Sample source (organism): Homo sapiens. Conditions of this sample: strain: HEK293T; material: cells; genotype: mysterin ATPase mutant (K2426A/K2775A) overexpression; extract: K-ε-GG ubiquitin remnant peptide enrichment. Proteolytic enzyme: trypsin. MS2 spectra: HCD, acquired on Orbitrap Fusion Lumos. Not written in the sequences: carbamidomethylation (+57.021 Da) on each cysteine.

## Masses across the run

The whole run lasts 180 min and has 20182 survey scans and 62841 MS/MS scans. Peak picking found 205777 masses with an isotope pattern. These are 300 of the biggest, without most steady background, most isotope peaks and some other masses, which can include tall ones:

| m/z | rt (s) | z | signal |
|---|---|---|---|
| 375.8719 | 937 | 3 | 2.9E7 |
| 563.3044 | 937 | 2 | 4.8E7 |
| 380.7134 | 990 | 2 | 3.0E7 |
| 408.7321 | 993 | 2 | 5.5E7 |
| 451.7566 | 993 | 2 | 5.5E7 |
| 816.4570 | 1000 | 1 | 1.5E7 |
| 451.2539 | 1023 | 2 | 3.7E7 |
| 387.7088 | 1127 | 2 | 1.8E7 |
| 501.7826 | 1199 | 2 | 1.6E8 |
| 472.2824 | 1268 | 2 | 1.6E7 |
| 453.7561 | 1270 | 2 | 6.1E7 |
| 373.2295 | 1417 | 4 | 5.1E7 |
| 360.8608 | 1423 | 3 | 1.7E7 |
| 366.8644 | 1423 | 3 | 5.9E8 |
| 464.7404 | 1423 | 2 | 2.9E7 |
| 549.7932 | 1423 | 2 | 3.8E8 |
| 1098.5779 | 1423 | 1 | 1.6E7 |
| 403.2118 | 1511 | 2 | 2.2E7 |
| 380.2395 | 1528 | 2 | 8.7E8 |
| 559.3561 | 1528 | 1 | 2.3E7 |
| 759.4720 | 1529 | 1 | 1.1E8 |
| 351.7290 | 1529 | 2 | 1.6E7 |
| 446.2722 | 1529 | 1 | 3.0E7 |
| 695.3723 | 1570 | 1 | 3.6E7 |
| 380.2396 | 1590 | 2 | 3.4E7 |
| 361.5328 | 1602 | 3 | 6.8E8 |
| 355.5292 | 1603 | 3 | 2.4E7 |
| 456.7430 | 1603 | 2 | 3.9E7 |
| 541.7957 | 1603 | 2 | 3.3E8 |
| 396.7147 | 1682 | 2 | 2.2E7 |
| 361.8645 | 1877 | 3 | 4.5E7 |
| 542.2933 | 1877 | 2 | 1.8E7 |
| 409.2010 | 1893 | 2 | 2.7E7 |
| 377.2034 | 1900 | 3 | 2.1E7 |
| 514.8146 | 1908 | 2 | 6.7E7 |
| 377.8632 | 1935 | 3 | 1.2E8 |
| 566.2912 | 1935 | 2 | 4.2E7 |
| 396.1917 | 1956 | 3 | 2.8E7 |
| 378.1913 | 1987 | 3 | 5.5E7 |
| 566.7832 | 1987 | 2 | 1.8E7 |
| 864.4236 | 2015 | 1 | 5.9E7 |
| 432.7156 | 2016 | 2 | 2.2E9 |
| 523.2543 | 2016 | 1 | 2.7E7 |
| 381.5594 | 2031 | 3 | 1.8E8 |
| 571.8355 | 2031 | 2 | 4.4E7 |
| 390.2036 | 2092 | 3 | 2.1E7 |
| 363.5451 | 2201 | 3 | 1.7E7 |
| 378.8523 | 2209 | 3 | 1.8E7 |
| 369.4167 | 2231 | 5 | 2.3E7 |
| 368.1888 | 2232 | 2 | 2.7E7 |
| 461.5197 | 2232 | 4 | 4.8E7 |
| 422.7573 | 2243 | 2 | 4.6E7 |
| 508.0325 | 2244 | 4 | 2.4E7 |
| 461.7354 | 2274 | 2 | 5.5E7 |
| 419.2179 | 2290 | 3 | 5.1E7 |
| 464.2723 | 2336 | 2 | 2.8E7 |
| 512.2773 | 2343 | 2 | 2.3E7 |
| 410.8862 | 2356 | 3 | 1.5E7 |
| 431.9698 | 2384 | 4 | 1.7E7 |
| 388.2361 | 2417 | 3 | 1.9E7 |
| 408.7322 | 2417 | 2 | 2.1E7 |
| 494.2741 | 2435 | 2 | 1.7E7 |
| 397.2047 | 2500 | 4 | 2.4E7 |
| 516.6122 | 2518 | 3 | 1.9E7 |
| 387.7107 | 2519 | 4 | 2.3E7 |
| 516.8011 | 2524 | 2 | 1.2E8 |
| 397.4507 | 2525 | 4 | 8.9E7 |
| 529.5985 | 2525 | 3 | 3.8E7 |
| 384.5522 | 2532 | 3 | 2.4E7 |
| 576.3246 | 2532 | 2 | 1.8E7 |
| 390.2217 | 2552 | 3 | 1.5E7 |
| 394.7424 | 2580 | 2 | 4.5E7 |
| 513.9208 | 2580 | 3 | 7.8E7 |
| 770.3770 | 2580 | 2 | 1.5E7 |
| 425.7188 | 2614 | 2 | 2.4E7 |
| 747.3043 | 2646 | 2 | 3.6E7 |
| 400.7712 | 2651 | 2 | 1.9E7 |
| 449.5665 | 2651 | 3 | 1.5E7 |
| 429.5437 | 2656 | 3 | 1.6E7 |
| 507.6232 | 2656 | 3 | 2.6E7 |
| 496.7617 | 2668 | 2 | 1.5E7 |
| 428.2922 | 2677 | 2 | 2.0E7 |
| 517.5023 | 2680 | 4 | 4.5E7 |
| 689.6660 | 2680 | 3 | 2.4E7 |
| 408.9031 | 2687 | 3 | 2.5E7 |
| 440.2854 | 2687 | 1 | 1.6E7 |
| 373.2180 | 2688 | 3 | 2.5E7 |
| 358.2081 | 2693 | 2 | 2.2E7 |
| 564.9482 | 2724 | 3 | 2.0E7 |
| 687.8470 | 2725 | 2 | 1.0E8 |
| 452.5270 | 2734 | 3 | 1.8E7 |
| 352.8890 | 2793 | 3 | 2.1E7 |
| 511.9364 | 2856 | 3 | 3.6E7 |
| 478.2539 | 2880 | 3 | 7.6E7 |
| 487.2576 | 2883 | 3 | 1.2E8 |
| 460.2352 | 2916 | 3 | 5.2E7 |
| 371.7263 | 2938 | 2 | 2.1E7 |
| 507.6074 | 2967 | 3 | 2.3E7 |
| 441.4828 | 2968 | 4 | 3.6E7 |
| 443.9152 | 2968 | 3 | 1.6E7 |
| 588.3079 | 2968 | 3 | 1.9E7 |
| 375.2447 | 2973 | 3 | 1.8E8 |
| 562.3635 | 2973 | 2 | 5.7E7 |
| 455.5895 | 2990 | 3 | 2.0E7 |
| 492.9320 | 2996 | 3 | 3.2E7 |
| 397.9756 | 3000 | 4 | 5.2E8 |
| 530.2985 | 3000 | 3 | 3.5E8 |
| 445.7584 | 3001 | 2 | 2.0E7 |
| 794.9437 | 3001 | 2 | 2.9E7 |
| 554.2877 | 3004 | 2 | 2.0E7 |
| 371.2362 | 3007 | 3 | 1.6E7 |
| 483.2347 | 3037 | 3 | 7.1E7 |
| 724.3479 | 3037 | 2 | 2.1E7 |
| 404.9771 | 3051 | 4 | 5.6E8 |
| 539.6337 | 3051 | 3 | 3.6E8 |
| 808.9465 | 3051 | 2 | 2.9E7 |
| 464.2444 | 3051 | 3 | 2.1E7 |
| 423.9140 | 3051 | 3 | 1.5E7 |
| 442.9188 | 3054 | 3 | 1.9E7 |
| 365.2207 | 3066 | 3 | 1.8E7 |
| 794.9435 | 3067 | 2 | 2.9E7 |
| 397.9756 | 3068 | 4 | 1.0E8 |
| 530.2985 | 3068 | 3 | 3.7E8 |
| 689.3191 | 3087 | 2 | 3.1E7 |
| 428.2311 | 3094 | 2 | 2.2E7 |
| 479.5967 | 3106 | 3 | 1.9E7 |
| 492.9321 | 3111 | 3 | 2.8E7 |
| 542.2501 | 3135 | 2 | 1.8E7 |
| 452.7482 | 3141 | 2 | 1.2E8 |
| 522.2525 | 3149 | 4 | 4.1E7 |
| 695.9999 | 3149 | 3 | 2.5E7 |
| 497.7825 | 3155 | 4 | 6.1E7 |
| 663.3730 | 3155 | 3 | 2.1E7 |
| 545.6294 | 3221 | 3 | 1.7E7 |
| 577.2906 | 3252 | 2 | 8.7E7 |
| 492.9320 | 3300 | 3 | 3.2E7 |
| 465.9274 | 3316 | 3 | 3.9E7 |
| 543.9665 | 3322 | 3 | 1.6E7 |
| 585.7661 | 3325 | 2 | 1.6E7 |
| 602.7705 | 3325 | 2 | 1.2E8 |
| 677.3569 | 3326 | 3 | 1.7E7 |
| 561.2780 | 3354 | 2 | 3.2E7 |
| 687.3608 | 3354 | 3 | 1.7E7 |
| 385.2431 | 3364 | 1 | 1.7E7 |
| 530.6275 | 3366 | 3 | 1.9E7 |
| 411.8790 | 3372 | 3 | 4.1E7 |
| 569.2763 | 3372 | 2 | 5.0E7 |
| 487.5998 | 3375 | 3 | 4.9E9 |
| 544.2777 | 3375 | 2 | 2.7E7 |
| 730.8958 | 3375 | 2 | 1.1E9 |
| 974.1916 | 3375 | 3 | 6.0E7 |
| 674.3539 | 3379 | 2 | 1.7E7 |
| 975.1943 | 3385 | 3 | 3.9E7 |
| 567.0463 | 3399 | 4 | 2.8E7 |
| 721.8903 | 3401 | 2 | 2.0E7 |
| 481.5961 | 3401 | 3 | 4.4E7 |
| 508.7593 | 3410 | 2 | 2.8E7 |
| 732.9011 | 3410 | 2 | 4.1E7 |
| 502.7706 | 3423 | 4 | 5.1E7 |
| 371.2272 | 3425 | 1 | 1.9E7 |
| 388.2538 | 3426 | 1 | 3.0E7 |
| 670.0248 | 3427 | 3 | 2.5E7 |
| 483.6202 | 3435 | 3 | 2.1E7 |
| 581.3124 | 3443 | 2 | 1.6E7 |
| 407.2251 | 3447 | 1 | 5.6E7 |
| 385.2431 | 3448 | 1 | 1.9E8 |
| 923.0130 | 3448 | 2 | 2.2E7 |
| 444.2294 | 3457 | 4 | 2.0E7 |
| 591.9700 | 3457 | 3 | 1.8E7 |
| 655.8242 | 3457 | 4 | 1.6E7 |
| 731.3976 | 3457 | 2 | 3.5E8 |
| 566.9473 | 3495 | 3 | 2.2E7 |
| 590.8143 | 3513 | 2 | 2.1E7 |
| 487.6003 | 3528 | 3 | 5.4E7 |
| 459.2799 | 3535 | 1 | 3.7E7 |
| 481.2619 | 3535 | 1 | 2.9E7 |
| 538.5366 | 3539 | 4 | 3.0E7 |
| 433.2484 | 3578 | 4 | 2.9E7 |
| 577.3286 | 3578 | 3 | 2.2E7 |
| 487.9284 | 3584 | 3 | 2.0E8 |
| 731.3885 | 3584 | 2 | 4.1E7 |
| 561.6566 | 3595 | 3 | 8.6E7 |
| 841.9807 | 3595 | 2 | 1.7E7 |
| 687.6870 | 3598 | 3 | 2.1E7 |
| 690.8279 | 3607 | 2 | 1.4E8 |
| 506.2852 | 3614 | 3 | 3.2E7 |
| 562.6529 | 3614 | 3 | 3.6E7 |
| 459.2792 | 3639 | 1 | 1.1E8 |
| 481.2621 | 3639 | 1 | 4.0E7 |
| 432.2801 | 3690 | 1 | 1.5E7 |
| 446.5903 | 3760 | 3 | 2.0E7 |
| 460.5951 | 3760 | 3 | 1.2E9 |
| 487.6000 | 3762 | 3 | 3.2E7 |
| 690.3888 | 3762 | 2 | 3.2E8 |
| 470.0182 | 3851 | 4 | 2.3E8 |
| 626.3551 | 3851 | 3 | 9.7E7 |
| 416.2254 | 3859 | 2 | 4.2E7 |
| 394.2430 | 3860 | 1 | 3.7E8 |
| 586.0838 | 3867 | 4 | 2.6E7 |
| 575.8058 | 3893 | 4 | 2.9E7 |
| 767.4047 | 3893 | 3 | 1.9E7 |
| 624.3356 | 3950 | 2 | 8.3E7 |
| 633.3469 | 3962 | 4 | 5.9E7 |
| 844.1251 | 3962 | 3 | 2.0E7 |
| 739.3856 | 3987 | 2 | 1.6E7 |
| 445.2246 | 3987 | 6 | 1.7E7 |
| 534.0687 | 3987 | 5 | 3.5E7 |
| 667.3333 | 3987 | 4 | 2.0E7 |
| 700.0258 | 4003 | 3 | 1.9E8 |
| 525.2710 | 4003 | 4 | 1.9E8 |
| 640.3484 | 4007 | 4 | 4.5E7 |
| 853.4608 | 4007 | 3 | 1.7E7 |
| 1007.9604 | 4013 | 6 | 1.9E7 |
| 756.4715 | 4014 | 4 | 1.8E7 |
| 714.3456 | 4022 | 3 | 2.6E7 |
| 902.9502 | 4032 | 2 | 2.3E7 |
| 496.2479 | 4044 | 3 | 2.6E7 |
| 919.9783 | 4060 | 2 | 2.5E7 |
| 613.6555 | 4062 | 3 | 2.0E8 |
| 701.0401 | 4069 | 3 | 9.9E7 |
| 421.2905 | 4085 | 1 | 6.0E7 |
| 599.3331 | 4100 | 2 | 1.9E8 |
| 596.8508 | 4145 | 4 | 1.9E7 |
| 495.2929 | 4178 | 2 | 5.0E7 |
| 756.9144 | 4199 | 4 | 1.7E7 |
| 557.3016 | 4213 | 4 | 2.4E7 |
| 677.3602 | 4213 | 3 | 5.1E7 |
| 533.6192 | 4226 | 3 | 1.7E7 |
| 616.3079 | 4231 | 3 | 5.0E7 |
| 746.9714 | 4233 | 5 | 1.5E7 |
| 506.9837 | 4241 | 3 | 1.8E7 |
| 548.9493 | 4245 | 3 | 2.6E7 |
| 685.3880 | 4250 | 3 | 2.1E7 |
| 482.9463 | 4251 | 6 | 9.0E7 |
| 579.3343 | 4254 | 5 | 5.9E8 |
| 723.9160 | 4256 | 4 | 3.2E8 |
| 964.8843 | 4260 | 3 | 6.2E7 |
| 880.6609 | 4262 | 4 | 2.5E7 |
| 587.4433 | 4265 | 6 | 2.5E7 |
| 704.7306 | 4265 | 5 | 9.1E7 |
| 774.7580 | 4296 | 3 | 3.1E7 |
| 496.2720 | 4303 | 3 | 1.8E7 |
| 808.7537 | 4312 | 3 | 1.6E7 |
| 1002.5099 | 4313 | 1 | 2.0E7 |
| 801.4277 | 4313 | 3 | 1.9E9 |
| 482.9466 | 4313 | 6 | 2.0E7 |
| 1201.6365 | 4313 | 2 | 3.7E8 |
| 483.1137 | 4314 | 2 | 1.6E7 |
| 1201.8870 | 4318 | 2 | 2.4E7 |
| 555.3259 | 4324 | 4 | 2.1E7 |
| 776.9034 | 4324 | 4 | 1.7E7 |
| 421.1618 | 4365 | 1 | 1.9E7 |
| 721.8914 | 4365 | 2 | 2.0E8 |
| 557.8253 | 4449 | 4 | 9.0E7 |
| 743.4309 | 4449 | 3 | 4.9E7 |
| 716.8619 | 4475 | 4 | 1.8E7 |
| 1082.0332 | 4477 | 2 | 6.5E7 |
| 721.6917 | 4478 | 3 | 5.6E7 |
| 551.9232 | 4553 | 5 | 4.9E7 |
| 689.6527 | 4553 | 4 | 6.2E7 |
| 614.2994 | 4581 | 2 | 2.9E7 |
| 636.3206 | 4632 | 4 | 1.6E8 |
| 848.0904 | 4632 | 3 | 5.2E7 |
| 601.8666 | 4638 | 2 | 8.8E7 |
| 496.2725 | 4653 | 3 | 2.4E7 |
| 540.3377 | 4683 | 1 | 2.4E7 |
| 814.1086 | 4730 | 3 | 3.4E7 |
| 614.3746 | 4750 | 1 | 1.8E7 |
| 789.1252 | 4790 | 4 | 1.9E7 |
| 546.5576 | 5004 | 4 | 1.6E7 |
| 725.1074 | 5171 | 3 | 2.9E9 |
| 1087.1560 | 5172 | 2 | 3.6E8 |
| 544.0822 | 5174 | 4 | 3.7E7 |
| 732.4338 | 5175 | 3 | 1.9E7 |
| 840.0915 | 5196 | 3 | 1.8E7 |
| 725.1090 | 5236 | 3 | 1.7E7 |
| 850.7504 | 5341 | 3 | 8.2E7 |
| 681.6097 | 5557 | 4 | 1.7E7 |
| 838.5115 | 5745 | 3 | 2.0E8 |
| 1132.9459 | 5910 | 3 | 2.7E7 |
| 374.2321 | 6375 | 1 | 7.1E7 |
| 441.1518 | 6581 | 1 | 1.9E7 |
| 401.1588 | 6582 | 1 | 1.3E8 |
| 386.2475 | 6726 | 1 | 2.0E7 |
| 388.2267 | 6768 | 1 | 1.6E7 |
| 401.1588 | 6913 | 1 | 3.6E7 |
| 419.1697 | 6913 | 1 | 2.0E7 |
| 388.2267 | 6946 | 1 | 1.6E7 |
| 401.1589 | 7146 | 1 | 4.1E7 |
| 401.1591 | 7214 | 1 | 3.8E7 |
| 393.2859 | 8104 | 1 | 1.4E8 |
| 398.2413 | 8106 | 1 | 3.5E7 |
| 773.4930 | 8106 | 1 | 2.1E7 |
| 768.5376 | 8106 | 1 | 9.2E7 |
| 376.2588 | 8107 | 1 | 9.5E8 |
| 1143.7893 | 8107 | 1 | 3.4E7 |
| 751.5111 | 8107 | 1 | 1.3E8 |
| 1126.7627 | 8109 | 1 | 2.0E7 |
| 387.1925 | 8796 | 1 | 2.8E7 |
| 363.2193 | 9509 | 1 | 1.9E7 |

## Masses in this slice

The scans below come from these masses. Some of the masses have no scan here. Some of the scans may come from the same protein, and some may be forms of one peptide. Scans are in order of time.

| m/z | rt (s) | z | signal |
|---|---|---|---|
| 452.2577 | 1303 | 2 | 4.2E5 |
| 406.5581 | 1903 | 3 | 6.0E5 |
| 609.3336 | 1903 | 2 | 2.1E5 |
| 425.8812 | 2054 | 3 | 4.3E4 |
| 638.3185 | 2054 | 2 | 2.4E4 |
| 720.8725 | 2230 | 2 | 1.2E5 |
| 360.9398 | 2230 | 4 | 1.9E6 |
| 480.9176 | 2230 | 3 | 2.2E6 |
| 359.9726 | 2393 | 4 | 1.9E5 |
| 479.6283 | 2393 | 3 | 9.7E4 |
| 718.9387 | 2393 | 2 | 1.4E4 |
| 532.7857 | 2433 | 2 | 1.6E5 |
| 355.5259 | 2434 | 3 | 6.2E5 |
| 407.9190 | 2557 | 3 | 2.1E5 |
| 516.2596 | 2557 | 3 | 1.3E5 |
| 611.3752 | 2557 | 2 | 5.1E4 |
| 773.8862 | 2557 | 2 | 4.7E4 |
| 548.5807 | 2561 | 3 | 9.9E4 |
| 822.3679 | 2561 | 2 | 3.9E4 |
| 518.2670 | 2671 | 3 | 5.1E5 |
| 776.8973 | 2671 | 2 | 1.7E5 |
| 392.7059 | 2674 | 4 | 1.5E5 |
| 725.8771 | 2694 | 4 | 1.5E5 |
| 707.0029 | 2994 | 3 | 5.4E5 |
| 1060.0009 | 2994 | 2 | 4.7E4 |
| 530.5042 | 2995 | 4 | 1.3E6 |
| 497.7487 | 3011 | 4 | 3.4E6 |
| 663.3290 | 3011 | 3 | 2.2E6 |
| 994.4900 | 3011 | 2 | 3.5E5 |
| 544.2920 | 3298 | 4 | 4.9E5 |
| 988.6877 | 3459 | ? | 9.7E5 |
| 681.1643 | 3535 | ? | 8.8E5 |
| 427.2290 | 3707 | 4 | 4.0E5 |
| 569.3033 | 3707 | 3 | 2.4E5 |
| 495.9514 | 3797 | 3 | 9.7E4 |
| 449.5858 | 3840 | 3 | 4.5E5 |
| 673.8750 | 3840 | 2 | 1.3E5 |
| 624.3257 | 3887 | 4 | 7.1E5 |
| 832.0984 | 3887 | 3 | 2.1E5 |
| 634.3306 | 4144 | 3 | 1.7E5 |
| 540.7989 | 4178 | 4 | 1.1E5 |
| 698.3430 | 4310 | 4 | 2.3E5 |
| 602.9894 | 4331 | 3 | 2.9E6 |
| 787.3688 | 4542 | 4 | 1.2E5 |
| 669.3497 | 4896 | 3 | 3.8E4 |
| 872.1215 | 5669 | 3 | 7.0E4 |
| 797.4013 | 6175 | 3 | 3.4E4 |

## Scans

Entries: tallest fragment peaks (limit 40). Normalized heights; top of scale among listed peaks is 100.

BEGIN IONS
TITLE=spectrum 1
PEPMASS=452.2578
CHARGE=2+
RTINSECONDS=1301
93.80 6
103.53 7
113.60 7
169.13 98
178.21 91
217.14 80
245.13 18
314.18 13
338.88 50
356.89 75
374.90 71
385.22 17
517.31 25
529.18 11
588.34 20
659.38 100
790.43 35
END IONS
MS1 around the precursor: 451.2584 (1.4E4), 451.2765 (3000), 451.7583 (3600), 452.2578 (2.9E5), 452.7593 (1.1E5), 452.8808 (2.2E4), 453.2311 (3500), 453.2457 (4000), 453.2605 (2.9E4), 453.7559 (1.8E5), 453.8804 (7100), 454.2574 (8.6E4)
Proposed sequence: LMAAK[+114.0429]QK
Probability correct: 65%
Next best: LMAAKQK[+114.0429] (35%)
Too few site-determining ions to place the modification firmly.
Assigned peaks (first sequence): 217.14: a2 | 245.13: b2 | 517.31: y3 | 588.34: y4 | 659.38: y5 | 790.43: y6

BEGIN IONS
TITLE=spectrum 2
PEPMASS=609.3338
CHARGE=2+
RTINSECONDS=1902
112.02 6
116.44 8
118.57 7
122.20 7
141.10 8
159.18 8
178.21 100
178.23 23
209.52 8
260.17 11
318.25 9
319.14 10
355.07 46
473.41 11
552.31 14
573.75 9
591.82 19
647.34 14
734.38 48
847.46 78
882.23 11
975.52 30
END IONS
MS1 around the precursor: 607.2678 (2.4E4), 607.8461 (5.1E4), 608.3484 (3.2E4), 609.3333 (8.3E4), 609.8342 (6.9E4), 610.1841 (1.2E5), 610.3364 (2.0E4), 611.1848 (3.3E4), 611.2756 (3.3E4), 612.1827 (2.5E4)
Proposed sequence: K[+114.0429]QLSSQGTVR
Probability correct: 90%
Next best: -
Assigned peaks: 647.34: y6 | 734.38: y7 | 847.46: y8 | 975.52: y9

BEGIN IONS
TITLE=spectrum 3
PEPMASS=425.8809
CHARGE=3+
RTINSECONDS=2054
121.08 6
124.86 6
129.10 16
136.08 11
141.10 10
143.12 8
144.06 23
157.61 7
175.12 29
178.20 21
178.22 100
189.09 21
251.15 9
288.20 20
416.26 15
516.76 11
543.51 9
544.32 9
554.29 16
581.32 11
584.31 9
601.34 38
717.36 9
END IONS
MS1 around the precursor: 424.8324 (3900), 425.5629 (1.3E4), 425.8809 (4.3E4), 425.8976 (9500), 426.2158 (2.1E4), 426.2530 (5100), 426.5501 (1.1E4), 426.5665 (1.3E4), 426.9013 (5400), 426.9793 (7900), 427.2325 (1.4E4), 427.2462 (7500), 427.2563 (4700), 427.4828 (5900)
Proposed sequence: DTTDK[+114.0429]GQQLR
Probability correct: 99%
Next best: -
Assigned peaks: 175.12: y1 | 189.09: a2 | 288.20: y2 | 416.26: y3 | 544.32: y4 | 584.31: y5-17 | 601.34: y5

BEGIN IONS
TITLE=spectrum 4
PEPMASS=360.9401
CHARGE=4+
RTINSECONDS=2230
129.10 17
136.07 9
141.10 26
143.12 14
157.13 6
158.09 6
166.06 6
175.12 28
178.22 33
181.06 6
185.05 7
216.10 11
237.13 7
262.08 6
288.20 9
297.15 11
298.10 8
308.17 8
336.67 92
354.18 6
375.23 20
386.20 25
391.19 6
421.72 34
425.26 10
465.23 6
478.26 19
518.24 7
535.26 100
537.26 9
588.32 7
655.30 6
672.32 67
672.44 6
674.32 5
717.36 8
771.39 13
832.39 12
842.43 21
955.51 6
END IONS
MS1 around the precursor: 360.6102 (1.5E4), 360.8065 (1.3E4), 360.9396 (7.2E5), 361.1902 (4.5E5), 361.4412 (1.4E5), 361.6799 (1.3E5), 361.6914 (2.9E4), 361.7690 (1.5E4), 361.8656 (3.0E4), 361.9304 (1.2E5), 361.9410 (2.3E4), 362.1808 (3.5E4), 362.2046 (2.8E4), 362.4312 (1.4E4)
Proposed sequence: NEK[+114.0429]IAVHCTVR
Probability correct: 99%
Next best: -
Assigned peaks: 158.09: y1-17 | 175.12: y1 | 216.10: a2 | 237.13: internal VH | 262.08: internal CT | 298.10: internal HC | 308.17: internal AVH | 336.67: y5^2+ | 375.23: y3 | 386.20: y6^2+ | 421.72: y7^2+ | 478.26: y8^2+ | 535.26: y4 | 655.30: y5-17 | 672.32: y5 | 771.39: y6 | 842.43: y7 | 955.51: y8

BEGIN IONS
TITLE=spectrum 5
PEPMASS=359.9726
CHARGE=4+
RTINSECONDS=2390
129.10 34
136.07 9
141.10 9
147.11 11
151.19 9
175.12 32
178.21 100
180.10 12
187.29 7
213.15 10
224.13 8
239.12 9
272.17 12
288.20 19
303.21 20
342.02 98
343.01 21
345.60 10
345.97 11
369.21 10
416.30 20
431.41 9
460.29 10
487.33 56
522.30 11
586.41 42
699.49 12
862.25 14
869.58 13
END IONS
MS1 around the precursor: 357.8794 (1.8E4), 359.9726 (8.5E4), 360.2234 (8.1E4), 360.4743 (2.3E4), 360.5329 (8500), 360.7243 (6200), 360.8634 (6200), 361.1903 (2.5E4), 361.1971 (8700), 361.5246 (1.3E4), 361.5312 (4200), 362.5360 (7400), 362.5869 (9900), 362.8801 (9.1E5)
Proposed sequence: SK[+114.0429]THAVLVALKR
Probability correct: 99%
Next best: -
Assigned peaks: 175.12: y1 | 303.21: y2 | 416.30: y3 | 487.33: y4 | 586.41: y5 | 699.49: y6

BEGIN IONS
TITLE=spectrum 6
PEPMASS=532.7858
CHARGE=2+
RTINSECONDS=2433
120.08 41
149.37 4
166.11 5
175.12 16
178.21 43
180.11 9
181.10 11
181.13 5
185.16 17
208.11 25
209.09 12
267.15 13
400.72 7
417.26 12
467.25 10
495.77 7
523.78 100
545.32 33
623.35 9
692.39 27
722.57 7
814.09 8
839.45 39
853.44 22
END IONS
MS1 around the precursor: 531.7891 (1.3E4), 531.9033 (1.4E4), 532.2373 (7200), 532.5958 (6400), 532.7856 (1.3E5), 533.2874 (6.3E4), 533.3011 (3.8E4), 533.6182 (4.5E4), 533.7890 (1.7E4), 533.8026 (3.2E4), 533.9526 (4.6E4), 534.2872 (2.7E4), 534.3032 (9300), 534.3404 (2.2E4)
Proposed sequence: QPFFQK[+114.0429]R
Probability correct: 99%
Next best: -
Assigned peaks: 120.08: imm F | 175.12: y1 | 208.11: b2-18 | 209.09: b2-17 | 417.26: y2 | 523.78: p-18^2+ | 545.32: y3 | 692.39: y4 | 839.45: y5

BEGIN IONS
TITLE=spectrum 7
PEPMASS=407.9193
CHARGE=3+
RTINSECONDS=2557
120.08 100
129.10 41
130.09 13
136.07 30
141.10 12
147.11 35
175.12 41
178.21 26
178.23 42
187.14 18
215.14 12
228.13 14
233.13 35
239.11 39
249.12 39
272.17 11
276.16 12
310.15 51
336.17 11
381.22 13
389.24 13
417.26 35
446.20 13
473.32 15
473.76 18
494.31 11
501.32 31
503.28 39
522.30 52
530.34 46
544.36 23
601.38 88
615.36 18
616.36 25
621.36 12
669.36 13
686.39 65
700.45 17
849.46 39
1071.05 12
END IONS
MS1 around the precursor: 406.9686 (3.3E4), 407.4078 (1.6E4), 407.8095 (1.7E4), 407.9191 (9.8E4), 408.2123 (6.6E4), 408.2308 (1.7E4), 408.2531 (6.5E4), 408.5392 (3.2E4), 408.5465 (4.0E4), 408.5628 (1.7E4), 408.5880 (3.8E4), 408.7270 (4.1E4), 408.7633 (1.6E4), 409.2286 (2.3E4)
Proposed sequence: THAVLVALK[+114.0429]R
Probability correct: 99%
Next best: -
Assigned peaks: 175.12: y1 | 239.11: b2 | 310.15: b3 | 417.26: y2 | 522.30: b5 | 530.34: y3 | 601.38: y4 | 700.45: y5
Another precursor seems to contribute: FEPYANPTKR (3+, m/z 408.21): 501.32: y4 | 615.36: y5 | 686.39: y6 | 849.46: y7

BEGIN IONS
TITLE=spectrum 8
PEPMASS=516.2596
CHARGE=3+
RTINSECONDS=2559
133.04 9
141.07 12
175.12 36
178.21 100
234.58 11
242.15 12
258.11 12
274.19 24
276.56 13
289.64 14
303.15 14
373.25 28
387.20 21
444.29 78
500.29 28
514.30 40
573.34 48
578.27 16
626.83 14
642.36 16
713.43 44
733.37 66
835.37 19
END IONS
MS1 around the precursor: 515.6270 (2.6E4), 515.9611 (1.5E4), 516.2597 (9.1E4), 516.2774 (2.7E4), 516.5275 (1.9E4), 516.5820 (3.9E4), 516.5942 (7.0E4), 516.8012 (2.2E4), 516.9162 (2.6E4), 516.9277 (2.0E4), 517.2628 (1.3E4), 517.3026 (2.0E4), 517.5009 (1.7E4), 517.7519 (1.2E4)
Proposed sequence: SGK[+114.0429]LGEQCEAVVR
Probability correct: 99%
Next best: -
Assigned peaks: 133.04: imm C(cam) | 175.12: y1 | 274.19: y2 | 373.25: y3 | 387.20: b3 | 444.29: y4 | 500.29: b4 | 573.34: y5 | 733.37: y6

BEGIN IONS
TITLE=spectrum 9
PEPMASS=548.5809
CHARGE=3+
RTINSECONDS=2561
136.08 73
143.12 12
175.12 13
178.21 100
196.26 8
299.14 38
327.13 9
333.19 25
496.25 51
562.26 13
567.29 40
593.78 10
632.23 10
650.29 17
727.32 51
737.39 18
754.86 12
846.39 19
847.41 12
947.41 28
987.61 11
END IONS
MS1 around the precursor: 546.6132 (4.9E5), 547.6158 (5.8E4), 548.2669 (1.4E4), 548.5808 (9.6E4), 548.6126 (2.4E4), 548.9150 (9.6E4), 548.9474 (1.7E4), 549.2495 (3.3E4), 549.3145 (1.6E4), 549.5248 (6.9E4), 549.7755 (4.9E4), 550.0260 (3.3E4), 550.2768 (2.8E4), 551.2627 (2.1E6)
Proposed sequence: YYQK[+114.0429]GYCAYGTR
Probability correct: 99%
Next best: -
Assigned peaks: 136.08: imm Y | 175.12: y1 | 299.14: a2 | 327.13: b2 | 333.19: y3 | 496.25: y4 | 567.29: y5 | 727.32: y6 | 947.41: y8

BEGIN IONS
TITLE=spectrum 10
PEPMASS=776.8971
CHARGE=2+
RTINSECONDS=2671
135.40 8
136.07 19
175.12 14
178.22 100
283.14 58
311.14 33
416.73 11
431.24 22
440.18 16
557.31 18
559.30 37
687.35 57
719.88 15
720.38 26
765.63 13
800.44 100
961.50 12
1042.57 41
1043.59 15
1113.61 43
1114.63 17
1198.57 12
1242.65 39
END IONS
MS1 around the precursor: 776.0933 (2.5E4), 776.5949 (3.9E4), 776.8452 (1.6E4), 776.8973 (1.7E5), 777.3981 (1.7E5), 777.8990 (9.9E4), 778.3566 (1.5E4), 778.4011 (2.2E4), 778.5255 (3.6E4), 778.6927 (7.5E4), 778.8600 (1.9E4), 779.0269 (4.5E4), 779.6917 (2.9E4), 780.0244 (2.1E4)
Proposed sequence: FYEAK[+114.0429]LQQQQR
Probability correct: 99%
Next best: -
Assigned peaks: 136.07: imm Y | 175.12: y1 | 283.14: a2 | 311.14: b2 | 431.24: y3 | 440.18: b3 | 557.31: y8^2+ | 559.30: y4 | 687.35: y5 | 800.44: y6 | 1042.57: y7 | 1113.61: y8 | 1242.65: y9

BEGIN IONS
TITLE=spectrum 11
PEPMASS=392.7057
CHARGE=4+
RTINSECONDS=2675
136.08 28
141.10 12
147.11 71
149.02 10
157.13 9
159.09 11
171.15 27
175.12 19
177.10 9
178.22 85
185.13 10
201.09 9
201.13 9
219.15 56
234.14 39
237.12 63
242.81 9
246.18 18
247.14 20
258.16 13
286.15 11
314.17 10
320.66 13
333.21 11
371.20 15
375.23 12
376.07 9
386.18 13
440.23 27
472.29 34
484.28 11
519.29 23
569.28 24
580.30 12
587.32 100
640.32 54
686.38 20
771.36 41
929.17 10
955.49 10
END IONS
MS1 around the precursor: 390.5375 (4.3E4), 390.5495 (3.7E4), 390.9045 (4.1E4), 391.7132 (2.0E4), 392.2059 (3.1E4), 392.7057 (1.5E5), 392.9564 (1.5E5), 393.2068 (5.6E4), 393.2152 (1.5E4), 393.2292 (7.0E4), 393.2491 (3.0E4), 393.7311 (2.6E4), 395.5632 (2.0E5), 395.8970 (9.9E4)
Proposed sequence: K[+114.0429]QLEALMAEHQR
Probability correct: 99%
Next best: -
Assigned peaks: 175.12: y1 | 177.10: b2-18^2+ | 286.15: y2-17 | 320.66: y5^2+ | 371.20: b2 | 386.18: y6^2+ | 440.23: y3 | 484.28: b3 | 569.28: y4 | 640.32: y5 | 771.36: y6 | 955.49: y8

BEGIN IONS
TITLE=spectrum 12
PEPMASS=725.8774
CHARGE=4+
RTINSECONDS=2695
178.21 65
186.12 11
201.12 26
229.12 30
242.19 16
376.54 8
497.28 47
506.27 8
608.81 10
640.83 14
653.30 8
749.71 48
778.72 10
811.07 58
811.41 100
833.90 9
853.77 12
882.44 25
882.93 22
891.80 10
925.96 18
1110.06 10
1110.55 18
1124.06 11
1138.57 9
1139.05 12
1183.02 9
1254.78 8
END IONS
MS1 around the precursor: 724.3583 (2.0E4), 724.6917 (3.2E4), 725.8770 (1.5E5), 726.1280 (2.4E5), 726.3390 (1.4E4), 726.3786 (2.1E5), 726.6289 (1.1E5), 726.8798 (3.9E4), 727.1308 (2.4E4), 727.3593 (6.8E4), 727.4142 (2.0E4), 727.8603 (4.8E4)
Proposed sequence: DILKPSPGK[+114.0429]SPGTRPEDEAEGKPPQR
Probability correct: 45%
Next best: DILK[+114.0429]PSPGKSPGTRPEDEAEGKPPQR (40%)
Too few site-determining ions to place the modification firmly.
Assigned peaks (first sequence): 186.12: internal GK | 201.12: a2 | 229.12: b2 | 242.19: internal LK | 497.28: y4 | 506.27: y9^2+ | 749.71: y20^3+ | 778.72: y21^3+ | 811.07: y22^3+ | 811.41: y22^3+ isotope | 833.90: y15^2+ | 853.77: y23^3+ | 882.44: y16^2+ | 925.96: y17^2+ | 1110.06: b20^2+ | 1124.06: y20^2+ | 1138.57: b21^2+

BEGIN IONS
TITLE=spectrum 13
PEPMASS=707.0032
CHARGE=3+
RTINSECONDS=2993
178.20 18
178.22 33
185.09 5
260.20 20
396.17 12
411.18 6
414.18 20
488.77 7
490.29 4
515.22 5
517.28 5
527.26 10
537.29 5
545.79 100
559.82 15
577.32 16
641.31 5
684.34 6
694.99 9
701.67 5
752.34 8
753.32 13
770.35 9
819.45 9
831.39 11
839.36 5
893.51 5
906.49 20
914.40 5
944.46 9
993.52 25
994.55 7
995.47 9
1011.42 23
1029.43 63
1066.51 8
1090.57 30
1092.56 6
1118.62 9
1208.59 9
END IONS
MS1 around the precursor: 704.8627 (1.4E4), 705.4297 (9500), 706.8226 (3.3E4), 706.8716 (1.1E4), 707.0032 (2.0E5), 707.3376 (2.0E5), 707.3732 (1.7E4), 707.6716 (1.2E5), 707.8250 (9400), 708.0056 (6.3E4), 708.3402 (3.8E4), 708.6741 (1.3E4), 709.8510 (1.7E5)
Proposed sequence: EFHLNESGDPSSK[+114.0429]STEIK
Probability correct: 99%
Next best: -
Assigned peaks: 185.09: internal PS | 260.20: y2 | 396.17: b3-18 | 414.18: b3 | 490.29: y4 | 515.22: b9^2+ | 527.26: b4 | 545.79: y9^2+ | 577.32: y5 | 641.31: b5 | 752.34: b6-18 | 753.32: b6-17 | 770.35: b6 | 819.45: y6 | 906.49: y7 | 914.40: b8 | 993.52: y8 | 995.47: y17^2+ | 1011.42: b9-18 | 1029.43: b9 | 1090.57: y9

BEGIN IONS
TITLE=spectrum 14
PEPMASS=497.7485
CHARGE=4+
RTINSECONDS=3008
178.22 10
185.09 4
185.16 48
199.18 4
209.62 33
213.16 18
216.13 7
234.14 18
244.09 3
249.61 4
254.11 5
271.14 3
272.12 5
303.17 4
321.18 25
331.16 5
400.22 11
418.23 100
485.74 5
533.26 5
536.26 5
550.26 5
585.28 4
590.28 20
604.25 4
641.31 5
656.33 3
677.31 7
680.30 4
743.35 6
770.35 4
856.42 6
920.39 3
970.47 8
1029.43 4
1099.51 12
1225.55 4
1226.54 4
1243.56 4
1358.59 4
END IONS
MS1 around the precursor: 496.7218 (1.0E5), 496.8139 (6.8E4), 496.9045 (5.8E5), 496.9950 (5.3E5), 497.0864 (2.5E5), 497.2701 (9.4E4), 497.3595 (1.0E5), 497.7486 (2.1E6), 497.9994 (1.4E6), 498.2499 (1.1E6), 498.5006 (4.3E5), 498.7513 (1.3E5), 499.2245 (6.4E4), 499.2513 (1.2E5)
Proposed sequence: VLSK[+114.0429]EFHLNESGDPSSK
Probability correct: 99%
Next best: -
Assigned peaks: 185.09: internal PS | 185.16: a2 | 209.62: y4^2+ | 213.16: b2 | 216.13: y2-18 | 234.14: y2 | 244.09: internal NE | 254.11: internal PSS-18 | 272.12: internal PSS | 303.17: y3-18 | 321.18: y3 | 400.22: y4-18 | 418.23: y4 | 533.26: y5 | 590.28: y6 | 677.31: y7 | 920.39: y9

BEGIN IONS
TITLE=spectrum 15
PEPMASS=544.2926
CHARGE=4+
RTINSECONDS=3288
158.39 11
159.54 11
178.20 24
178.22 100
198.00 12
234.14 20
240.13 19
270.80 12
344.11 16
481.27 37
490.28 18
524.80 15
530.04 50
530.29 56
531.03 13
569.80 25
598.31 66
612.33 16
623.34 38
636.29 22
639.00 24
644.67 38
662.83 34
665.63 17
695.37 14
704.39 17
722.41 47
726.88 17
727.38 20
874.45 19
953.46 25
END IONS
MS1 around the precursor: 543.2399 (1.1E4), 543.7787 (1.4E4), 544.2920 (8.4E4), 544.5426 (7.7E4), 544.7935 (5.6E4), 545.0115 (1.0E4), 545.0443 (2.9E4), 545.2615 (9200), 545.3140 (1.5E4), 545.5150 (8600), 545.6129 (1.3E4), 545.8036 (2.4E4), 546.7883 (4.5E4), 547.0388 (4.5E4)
Proposed sequence: K[+114.0429]PSASERLPDEKVELFSK
Probability correct: 80%
Next best: KPSASERLPDEK[+114.0429]VELFSK (10%)
Too few site-determining ions to place the modification firmly.
Assigned peaks (first sequence): 234.14: y2 | 481.27: y8-18^2+ | 490.28: y8^2+ | 598.31: b10^2+ | 612.33: y16^3+ | 623.34: y5 | 644.67: y17^3+ | 662.83: b11^2+ | 722.41: y6 | 726.88: b12^2+ | 727.38: b12^2+ isotope

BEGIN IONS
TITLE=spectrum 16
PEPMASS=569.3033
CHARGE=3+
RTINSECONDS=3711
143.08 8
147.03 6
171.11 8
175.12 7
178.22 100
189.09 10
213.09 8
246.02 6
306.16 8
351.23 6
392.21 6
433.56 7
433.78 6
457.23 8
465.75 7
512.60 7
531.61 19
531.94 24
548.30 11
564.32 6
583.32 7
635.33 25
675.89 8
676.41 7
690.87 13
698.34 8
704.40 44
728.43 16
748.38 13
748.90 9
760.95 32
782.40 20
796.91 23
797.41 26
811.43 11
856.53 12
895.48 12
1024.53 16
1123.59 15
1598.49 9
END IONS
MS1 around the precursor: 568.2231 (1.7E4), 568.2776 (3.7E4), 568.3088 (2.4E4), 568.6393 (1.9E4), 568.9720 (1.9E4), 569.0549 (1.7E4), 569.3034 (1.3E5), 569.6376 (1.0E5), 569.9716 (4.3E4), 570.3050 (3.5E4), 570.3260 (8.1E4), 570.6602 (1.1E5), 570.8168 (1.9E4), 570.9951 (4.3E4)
Proposed sequence: LPDEKVELFSK[+114.0429]MR
Probability correct: 99%
Next best: -
Assigned peaks: 175.12: y1 | 306.16: y2 | 531.61: y12^3+ | 531.94: y12^3+ isotope | 548.30: y3 | 635.33: y4 | 690.87: y10^2+ | 698.34: internal PDEKVE | 748.38: y11^2+ | 782.40: y5 | 796.91: y12^2+ | 797.41: y12^2+ isotope | 811.43: b7 | 895.48: y6 | 1024.53: y7 | 1123.59: y8

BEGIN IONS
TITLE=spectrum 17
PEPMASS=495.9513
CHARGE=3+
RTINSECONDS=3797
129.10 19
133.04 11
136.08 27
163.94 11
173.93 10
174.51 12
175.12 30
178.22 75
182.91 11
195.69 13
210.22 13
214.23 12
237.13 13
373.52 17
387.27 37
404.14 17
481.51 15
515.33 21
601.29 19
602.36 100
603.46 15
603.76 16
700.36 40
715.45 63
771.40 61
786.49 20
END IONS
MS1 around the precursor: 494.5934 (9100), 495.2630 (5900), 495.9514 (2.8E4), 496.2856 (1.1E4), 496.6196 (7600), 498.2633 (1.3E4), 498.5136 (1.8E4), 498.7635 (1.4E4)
Proposed sequence: K[+114.0429]SVGDVALSQIVR
Probability correct: 99%
Next best: -
Assigned peaks: 175.12: y1 | 387.27: y3 | 515.33: y4 | 601.29: b5 | 602.36: y5 | 700.36: b6 | 715.45: y6 | 771.40: b7 | 786.49: y7

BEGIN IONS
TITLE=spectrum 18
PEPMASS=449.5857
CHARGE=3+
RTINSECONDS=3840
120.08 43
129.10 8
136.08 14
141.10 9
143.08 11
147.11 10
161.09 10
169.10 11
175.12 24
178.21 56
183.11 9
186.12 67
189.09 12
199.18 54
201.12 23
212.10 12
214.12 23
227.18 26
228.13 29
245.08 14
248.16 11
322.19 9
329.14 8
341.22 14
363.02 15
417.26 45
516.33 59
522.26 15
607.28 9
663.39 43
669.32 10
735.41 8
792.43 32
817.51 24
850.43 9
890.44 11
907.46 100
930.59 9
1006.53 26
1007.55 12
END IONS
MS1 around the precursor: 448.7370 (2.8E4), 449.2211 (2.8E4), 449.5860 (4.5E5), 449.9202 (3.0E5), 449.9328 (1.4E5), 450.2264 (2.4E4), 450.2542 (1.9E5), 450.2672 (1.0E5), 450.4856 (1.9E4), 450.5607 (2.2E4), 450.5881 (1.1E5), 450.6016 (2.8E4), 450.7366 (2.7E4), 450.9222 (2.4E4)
Proposed sequence: ILNVDEFVK[+114.0429]R
Probability correct: 99%
Next best: -
Assigned peaks: 120.08: imm F | 175.12: y1 | 186.12: internal NV-28 | 199.18: a2 | 214.12: internal NV | 227.18: b2 | 228.13: internal LN | 245.08: internal DE | 329.14: internal NVD | 341.22: b3 | 417.26: y2 | 516.33: y3 | 663.39: y4 | 792.43: y5 | 890.44: y6-17 | 907.46: y6 | 1006.53: y7

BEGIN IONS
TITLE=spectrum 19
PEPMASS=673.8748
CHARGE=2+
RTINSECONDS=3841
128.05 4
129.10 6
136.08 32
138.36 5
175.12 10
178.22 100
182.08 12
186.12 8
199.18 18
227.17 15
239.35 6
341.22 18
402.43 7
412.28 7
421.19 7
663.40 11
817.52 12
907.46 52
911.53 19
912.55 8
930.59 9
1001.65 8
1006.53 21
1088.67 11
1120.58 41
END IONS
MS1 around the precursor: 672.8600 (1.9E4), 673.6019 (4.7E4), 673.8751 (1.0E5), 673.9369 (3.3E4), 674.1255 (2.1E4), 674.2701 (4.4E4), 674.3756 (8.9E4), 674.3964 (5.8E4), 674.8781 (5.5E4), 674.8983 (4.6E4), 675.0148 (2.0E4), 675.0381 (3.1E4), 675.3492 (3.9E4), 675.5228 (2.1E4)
The same neutral mass as scan 18, in a different charge state and at about the same time. Recurring here: that scan's b2, b3, y1, y4, y6 and y7.
Proposed sequence: ILNVDEFVK[+114.0429]R
Probability correct: 99%
Next best: -
Assigned peaks: 175.12: y1 | 199.18: a2 | 227.17: b2 | 341.22: b3 | 663.40: y4 | 907.46: y6 | 1006.53: y7 | 1120.58: y8

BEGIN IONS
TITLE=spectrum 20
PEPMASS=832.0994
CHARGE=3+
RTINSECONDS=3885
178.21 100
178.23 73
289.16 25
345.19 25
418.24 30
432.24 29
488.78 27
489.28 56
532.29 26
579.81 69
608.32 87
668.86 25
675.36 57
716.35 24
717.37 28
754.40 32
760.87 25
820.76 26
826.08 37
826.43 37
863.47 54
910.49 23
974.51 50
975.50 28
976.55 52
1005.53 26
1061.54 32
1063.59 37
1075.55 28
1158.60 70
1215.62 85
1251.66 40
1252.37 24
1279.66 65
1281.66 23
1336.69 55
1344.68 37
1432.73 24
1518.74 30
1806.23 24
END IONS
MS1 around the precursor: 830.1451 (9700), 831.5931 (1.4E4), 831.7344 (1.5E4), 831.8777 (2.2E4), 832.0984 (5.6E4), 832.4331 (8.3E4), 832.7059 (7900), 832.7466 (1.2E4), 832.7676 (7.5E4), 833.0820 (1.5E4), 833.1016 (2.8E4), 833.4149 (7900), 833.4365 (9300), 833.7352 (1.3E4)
Proposed sequence: TSRPPGPGLLSSEGPSGK[+114.0429]WSLGGR
Probability correct: 99%
Next best: -
Assigned peaks: 289.16: y3 | 345.19: b3 | 432.24: b9^2+ | 488.78: b10^2+ | 489.28: y5 | 532.29: b11^2+ | 579.81: y10^2+ | 608.32: y11^2+ | 668.86: b14^2+ | 675.36: y6 | 716.35: y13^2+ | 717.37: b15^2+ | 826.08: p-18^3+ | 826.43: p-17^3+ | 863.47: b9 | 974.51: y8 | 976.55: b10 | 1061.54: y9 | 1063.59: b11 | 1075.55: y21^2+ | 1158.60: y10 | 1215.62: y11 | 1279.66: b13 | 1336.69: b14 | 1344.68: y12 | 1518.74: y14

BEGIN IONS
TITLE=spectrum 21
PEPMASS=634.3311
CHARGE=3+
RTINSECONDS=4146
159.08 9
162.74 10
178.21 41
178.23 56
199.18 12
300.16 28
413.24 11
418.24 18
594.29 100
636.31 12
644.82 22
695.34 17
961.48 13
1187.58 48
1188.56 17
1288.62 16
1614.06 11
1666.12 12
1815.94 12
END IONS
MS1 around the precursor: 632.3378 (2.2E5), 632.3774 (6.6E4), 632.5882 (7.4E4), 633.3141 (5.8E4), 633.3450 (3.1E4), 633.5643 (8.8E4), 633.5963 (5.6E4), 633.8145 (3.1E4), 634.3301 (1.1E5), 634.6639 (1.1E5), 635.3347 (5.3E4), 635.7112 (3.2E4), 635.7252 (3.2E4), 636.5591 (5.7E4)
Proposed sequence: ADLIVTTPEK[+114.0429]WDGVSR
Probability correct: 90%
Next best: -
Assigned peaks: 159.08: a2 | 300.16: b3 | 413.24: b4 | 418.24: y4 | 594.29: y9^2+ | 636.31: y10-17^2+ | 644.82: y10^2+ | 695.34: y11^2+ | 961.48: y7 | 1187.58: y9 | 1288.62: y10

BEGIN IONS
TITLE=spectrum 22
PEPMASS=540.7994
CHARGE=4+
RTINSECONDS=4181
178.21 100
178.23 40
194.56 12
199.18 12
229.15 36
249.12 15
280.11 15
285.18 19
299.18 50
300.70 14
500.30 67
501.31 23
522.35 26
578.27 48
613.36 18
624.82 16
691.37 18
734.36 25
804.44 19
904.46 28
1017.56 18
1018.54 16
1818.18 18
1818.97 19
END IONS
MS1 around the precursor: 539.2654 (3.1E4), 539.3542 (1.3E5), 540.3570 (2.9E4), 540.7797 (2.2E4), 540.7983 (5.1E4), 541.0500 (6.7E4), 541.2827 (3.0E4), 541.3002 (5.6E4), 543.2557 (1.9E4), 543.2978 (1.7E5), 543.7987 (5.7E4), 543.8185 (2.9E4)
Proposed sequence: FRPVPLGQTFLGIK[+114.0429]CANK
Probability correct: 75%
Next best: FRPVPLGQTFLGIKCANK[+114.0429] (10%)
Too few site-determining ions to place the modification firmly.
Assigned peaks (first sequence): 299.18: b5^2+ | 500.30: b4 | 624.82: y10-17^2+ | 734.36: y5 | 904.46: y7 | 1017.56: y8

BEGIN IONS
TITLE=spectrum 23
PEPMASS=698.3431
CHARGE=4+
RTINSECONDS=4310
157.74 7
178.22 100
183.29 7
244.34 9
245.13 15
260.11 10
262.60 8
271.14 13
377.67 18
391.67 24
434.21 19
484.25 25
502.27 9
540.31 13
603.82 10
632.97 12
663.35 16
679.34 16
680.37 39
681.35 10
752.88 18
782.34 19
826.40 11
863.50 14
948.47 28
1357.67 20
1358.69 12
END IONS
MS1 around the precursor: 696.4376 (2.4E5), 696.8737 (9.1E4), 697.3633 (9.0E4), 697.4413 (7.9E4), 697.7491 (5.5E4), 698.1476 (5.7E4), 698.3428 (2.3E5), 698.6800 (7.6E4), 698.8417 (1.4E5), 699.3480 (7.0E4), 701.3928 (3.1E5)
Proposed sequence: AK[+114.0429]NCGHIPFFFPTQGHDYVLAEK
Probability correct: 60%
Next best: none of these (40%)
Assigned peaks: 391.67: b6^2+ | 679.34: y12^2+ | 752.88: y13^2+ | 782.34: b6 | 826.40: y14^2+ | 948.47: y16^2+ | 1357.67: y12

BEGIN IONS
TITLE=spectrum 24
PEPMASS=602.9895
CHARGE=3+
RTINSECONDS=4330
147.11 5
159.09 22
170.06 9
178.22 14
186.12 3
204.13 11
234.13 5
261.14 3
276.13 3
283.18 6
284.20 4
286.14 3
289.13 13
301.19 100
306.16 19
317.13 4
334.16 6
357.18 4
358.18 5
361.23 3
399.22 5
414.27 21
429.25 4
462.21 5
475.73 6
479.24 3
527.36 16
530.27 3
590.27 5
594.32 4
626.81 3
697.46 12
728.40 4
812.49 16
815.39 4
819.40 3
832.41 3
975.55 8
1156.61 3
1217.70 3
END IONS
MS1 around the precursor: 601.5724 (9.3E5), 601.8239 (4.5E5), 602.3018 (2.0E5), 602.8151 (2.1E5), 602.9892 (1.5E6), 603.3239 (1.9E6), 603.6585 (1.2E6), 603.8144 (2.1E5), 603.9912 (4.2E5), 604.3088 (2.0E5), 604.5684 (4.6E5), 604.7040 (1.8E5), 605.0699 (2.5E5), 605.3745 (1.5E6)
Proposed sequence: WFQQK[+114.0429]YDGIILPGK
Probability correct: 99%
Next best: -
Assigned peaks: 147.11: y1 | 159.09: imm W | 186.12: y2-18 | 204.13: y2 | 276.13: internal FQ | 283.18: y3-18 | 284.20: internal GII | 286.14: internal DGI | 301.19: y3 | 306.16: a2 | 334.16: b2 | 399.22: internal DGII | 414.27: y4 | 462.21: b3 | 527.36: y5 | 590.27: b4 | 697.46: y7 | 728.40: y12-18^2+ | 812.49: y8 | 815.39: b5-17 | 832.41: b5 | 975.55: y9

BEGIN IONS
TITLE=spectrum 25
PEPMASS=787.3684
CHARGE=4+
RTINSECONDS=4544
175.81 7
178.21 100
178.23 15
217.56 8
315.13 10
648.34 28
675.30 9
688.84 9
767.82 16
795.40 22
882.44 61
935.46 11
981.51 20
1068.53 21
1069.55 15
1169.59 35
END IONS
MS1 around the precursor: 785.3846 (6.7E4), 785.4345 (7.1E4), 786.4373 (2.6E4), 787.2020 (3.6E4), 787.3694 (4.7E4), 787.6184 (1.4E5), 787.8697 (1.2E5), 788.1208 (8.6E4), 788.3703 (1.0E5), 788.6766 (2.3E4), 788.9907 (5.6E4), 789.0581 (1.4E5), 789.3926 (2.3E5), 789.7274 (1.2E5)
Proposed sequence: ADQELM[+15.9949]TYSHDNIICGITSVSFSK[+114.0429]SGR
Probability correct: 90%
Next best: -
Assigned peaks: 315.13: b3 | 648.34: y5 | 767.82: b13^2+ | 795.40: y6 | 882.44: y7 | 981.51: y8 | 1068.53: y9 | 1169.59: y10

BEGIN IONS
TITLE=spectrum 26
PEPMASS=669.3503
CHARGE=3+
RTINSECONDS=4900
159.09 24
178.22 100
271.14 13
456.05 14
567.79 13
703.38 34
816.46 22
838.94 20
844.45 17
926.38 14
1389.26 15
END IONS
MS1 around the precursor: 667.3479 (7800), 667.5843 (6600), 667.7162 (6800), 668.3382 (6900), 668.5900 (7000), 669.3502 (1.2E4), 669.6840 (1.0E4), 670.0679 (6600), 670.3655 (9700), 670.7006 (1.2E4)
Proposed sequence: SK[+114.0429]DEGWFLILGEVDKR
Probability correct: 60%
Next best: none of these (40%)
Assigned peaks: 159.09: imm W | 703.38: y6 | 816.46: y7 | 838.94: y14^2+

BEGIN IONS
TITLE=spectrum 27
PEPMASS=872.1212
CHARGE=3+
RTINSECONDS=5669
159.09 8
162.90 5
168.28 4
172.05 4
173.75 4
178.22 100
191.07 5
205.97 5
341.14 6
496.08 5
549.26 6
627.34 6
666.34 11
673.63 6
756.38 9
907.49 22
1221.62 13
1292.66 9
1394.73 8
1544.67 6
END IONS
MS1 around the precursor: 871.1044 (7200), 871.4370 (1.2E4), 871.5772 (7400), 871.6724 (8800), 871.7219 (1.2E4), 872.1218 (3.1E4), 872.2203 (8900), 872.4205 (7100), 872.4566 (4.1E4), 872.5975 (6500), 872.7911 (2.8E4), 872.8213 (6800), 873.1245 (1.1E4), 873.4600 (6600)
Proposed sequence: K[+114.0429]AAELEPDQLLAWQGLANLYEK
Probability correct: 90%
Next best: -
Assigned peaks: 159.09: imm W | 341.14: internal PDQ | 627.34: b5 | 666.34: y5 | 756.38: b6 | 907.49: y8 | 1221.62: y10 | 1292.66: y11

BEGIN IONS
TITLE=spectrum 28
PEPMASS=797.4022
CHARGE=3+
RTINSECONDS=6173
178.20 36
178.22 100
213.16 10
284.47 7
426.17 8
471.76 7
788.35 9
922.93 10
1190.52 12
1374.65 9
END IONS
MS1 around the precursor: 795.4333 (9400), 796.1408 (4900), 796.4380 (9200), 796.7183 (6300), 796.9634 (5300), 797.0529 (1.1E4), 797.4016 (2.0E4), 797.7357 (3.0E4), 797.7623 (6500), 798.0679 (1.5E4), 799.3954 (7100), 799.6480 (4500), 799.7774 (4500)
Proposed sequence: IVYVAPMK[+114.0429]ALAAEMTDYFSR
Probability correct: 90%
Next best: -
Assigned peaks: 213.16: b2 | 788.35: y6 | 922.93: y15^2+ | 1190.52: y10 | 1374.65: y12

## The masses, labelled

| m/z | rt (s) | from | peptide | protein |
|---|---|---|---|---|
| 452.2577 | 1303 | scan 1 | LMAAK[+114.0429]QK (site uncertain) | PCM1 |
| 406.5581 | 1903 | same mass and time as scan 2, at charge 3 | K[+114.0429]QLSSQGTVR | MKRN2 |
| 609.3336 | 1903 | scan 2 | K[+114.0429]QLSSQGTVR | MKRN2 |
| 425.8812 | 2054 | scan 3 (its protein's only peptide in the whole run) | DTTDK[+114.0429]GQQLR | EIF2B5 (rests on one peptide) |
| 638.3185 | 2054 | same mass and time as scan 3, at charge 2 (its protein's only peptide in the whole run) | DTTDK[+114.0429]GQQLR | EIF2B5 (rests on one peptide) |
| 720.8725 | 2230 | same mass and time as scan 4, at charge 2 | NEK[+114.0429]IAVHCTVR | RPL11 |
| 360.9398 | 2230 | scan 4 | NEK[+114.0429]IAVHCTVR | RPL11 |
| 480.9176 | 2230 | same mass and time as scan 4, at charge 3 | NEK[+114.0429]IAVHCTVR | RPL11 |
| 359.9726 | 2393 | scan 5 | SK[+114.0429]THAVLVALKR | PSMA1 |
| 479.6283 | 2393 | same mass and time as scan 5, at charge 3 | SK[+114.0429]THAVLVALKR | PSMA1 |
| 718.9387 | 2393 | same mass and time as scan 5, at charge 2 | SK[+114.0429]THAVLVALKR | PSMA1 |
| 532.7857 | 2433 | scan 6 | QPFFQK[+114.0429]R | SET (or a close relative) |
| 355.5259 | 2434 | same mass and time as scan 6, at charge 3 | QPFFQK[+114.0429]R | SET (or a close relative) |
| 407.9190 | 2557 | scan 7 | THAVLVALK[+114.0429]R | PSMA1 |
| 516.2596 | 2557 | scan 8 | SGK[+114.0429]LGEQCEAVVR | INTS7 |
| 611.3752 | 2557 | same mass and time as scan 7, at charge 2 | THAVLVALK[+114.0429]R | PSMA1 |
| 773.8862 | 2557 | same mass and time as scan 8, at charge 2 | SGK[+114.0429]LGEQCEAVVR | INTS7 |
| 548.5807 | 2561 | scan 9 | YYQK[+114.0429]GYCAYGTR | MKRN2 |
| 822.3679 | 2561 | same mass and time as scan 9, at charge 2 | YYQK[+114.0429]GYCAYGTR | MKRN2 |
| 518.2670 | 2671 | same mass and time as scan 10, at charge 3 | FYEAK[+114.0429]LQQQQR | PCM1 |
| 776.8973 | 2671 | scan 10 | FYEAK[+114.0429]LQQQQR | PCM1 |
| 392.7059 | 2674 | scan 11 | K[+114.0429]QLEALMAEHQR | PCM1 |
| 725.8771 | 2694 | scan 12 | DILKPSPGK[+114.0429]SPGTRPEDEAEGKPPQR (site uncertain) | SLC6A6 |
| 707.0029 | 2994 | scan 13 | EFHLNESGDPSSK[+114.0429]STEIK | SET |
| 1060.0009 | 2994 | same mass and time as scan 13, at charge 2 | EFHLNESGDPSSK[+114.0429]STEIK | SET |
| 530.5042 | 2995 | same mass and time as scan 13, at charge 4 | EFHLNESGDPSSK[+114.0429]STEIK | SET |
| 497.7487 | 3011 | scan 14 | VLSK[+114.0429]EFHLNESGDPSSK | SET |
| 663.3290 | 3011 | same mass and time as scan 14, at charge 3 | VLSK[+114.0429]EFHLNESGDPSSK | SET |
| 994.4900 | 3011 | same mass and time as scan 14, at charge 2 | VLSK[+114.0429]EFHLNESGDPSSK | SET |
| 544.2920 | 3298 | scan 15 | K[+114.0429]PSASERLPDEKVELFSK (site uncertain) | PCM1 |
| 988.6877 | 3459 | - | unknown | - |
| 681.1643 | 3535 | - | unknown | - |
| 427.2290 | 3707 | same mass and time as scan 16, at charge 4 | LPDEKVELFSK[+114.0429]MR | PCM1 |
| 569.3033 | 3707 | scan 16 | LPDEKVELFSK[+114.0429]MR | PCM1 |
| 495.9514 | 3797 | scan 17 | K[+114.0429]SVGDVALSQIVR | ASCC3 |
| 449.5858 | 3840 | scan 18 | ILNVDEFVK[+114.0429]R | INTS7 |
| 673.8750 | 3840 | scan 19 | ILNVDEFVK[+114.0429]R | INTS7 |
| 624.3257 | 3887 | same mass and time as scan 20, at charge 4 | TSRPPGPGLLSSEGPSGK[+114.0429]WSLGGR | PCNX3 |
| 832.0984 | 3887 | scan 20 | TSRPPGPGLLSSEGPSGK[+114.0429]WSLGGR | PCNX3 |
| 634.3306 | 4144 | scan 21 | ADLIVTTPEK[+114.0429]WDGVSR | ASCC3 |
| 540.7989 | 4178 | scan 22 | FRPVPLGQTFLGIK[+114.0429]CANK (site uncertain) | ASCC3 |
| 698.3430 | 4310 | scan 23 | AK[+114.0429]NCGHIPFFFPTQGHDYVLAEK (uncertain) | ASCC3, if the peptide is right |
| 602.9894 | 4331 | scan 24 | WFQQK[+114.0429]YDGIILPGK | RPL11 |
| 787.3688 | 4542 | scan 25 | ADQELM[+15.9949]TYSHDNIICGITSVSFSK[+114.0429]SGR | GNB1 |
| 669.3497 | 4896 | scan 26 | SK[+114.0429]DEGWFLILGEVDKR (uncertain) | ASCC3, if the peptide is right |
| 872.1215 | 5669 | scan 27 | K[+114.0429]AAELEPDQLLAWQGLANLYEK | SKIC3 |
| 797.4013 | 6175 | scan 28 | IVYVAPMK[+114.0429]ALAAEMTDYFSR | ASCC3 |

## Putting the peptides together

- Scans 1, 10, 11, 15 and 16: 5 peptides of Pericentriolar material 1 protein (PCM1, Q15154). These scans cover residues 382-401, 662-668, 734-744 and 841-852 of its 2024 residues.
- Scans 2 and 9: 2 peptides of E3 ubiquitin-protein ligase makorin-2 (MKRN2, Q9H000). These scans cover residues 39-50 and 362-371 of its 416 residues.
- Scans 4 and 24: 2 peptides of Large ribosomal subunit protein uL5 (RPL11, P62913). These scans cover residues 65-75 and 165-178 of its 178 residues.
- Scans 5 and 7: 2 peptides of Proteasome subunit alpha type-1 (PSMA1, P25786). These scans cover residues 40-51 of its 263 residues.
- Scans 6, 13 and 14: 3 peptides of Protein SET (SET, Q01105). These scans cover residues 78-84 and 151-172 of its 290 residues. 1 of the peptides could also come from a close relative.
- Scans 8, 18 and 19: 2 peptides of Integrator complex subunit 7 (INTS7, Q9NVH2). These scans cover residues 35-47 and 97-106 of its 962 residues.
- Scans 17, 21, 22 and 28: 4 peptides of Activating signal cointegrator 1 complex subunit 3 (ASCC3, Q8N3C0). These scans cover residues 533-552, 594-606, 676-693 and 1421-1436 of its 2202 residues. Scans 23 and 26 may belong here too.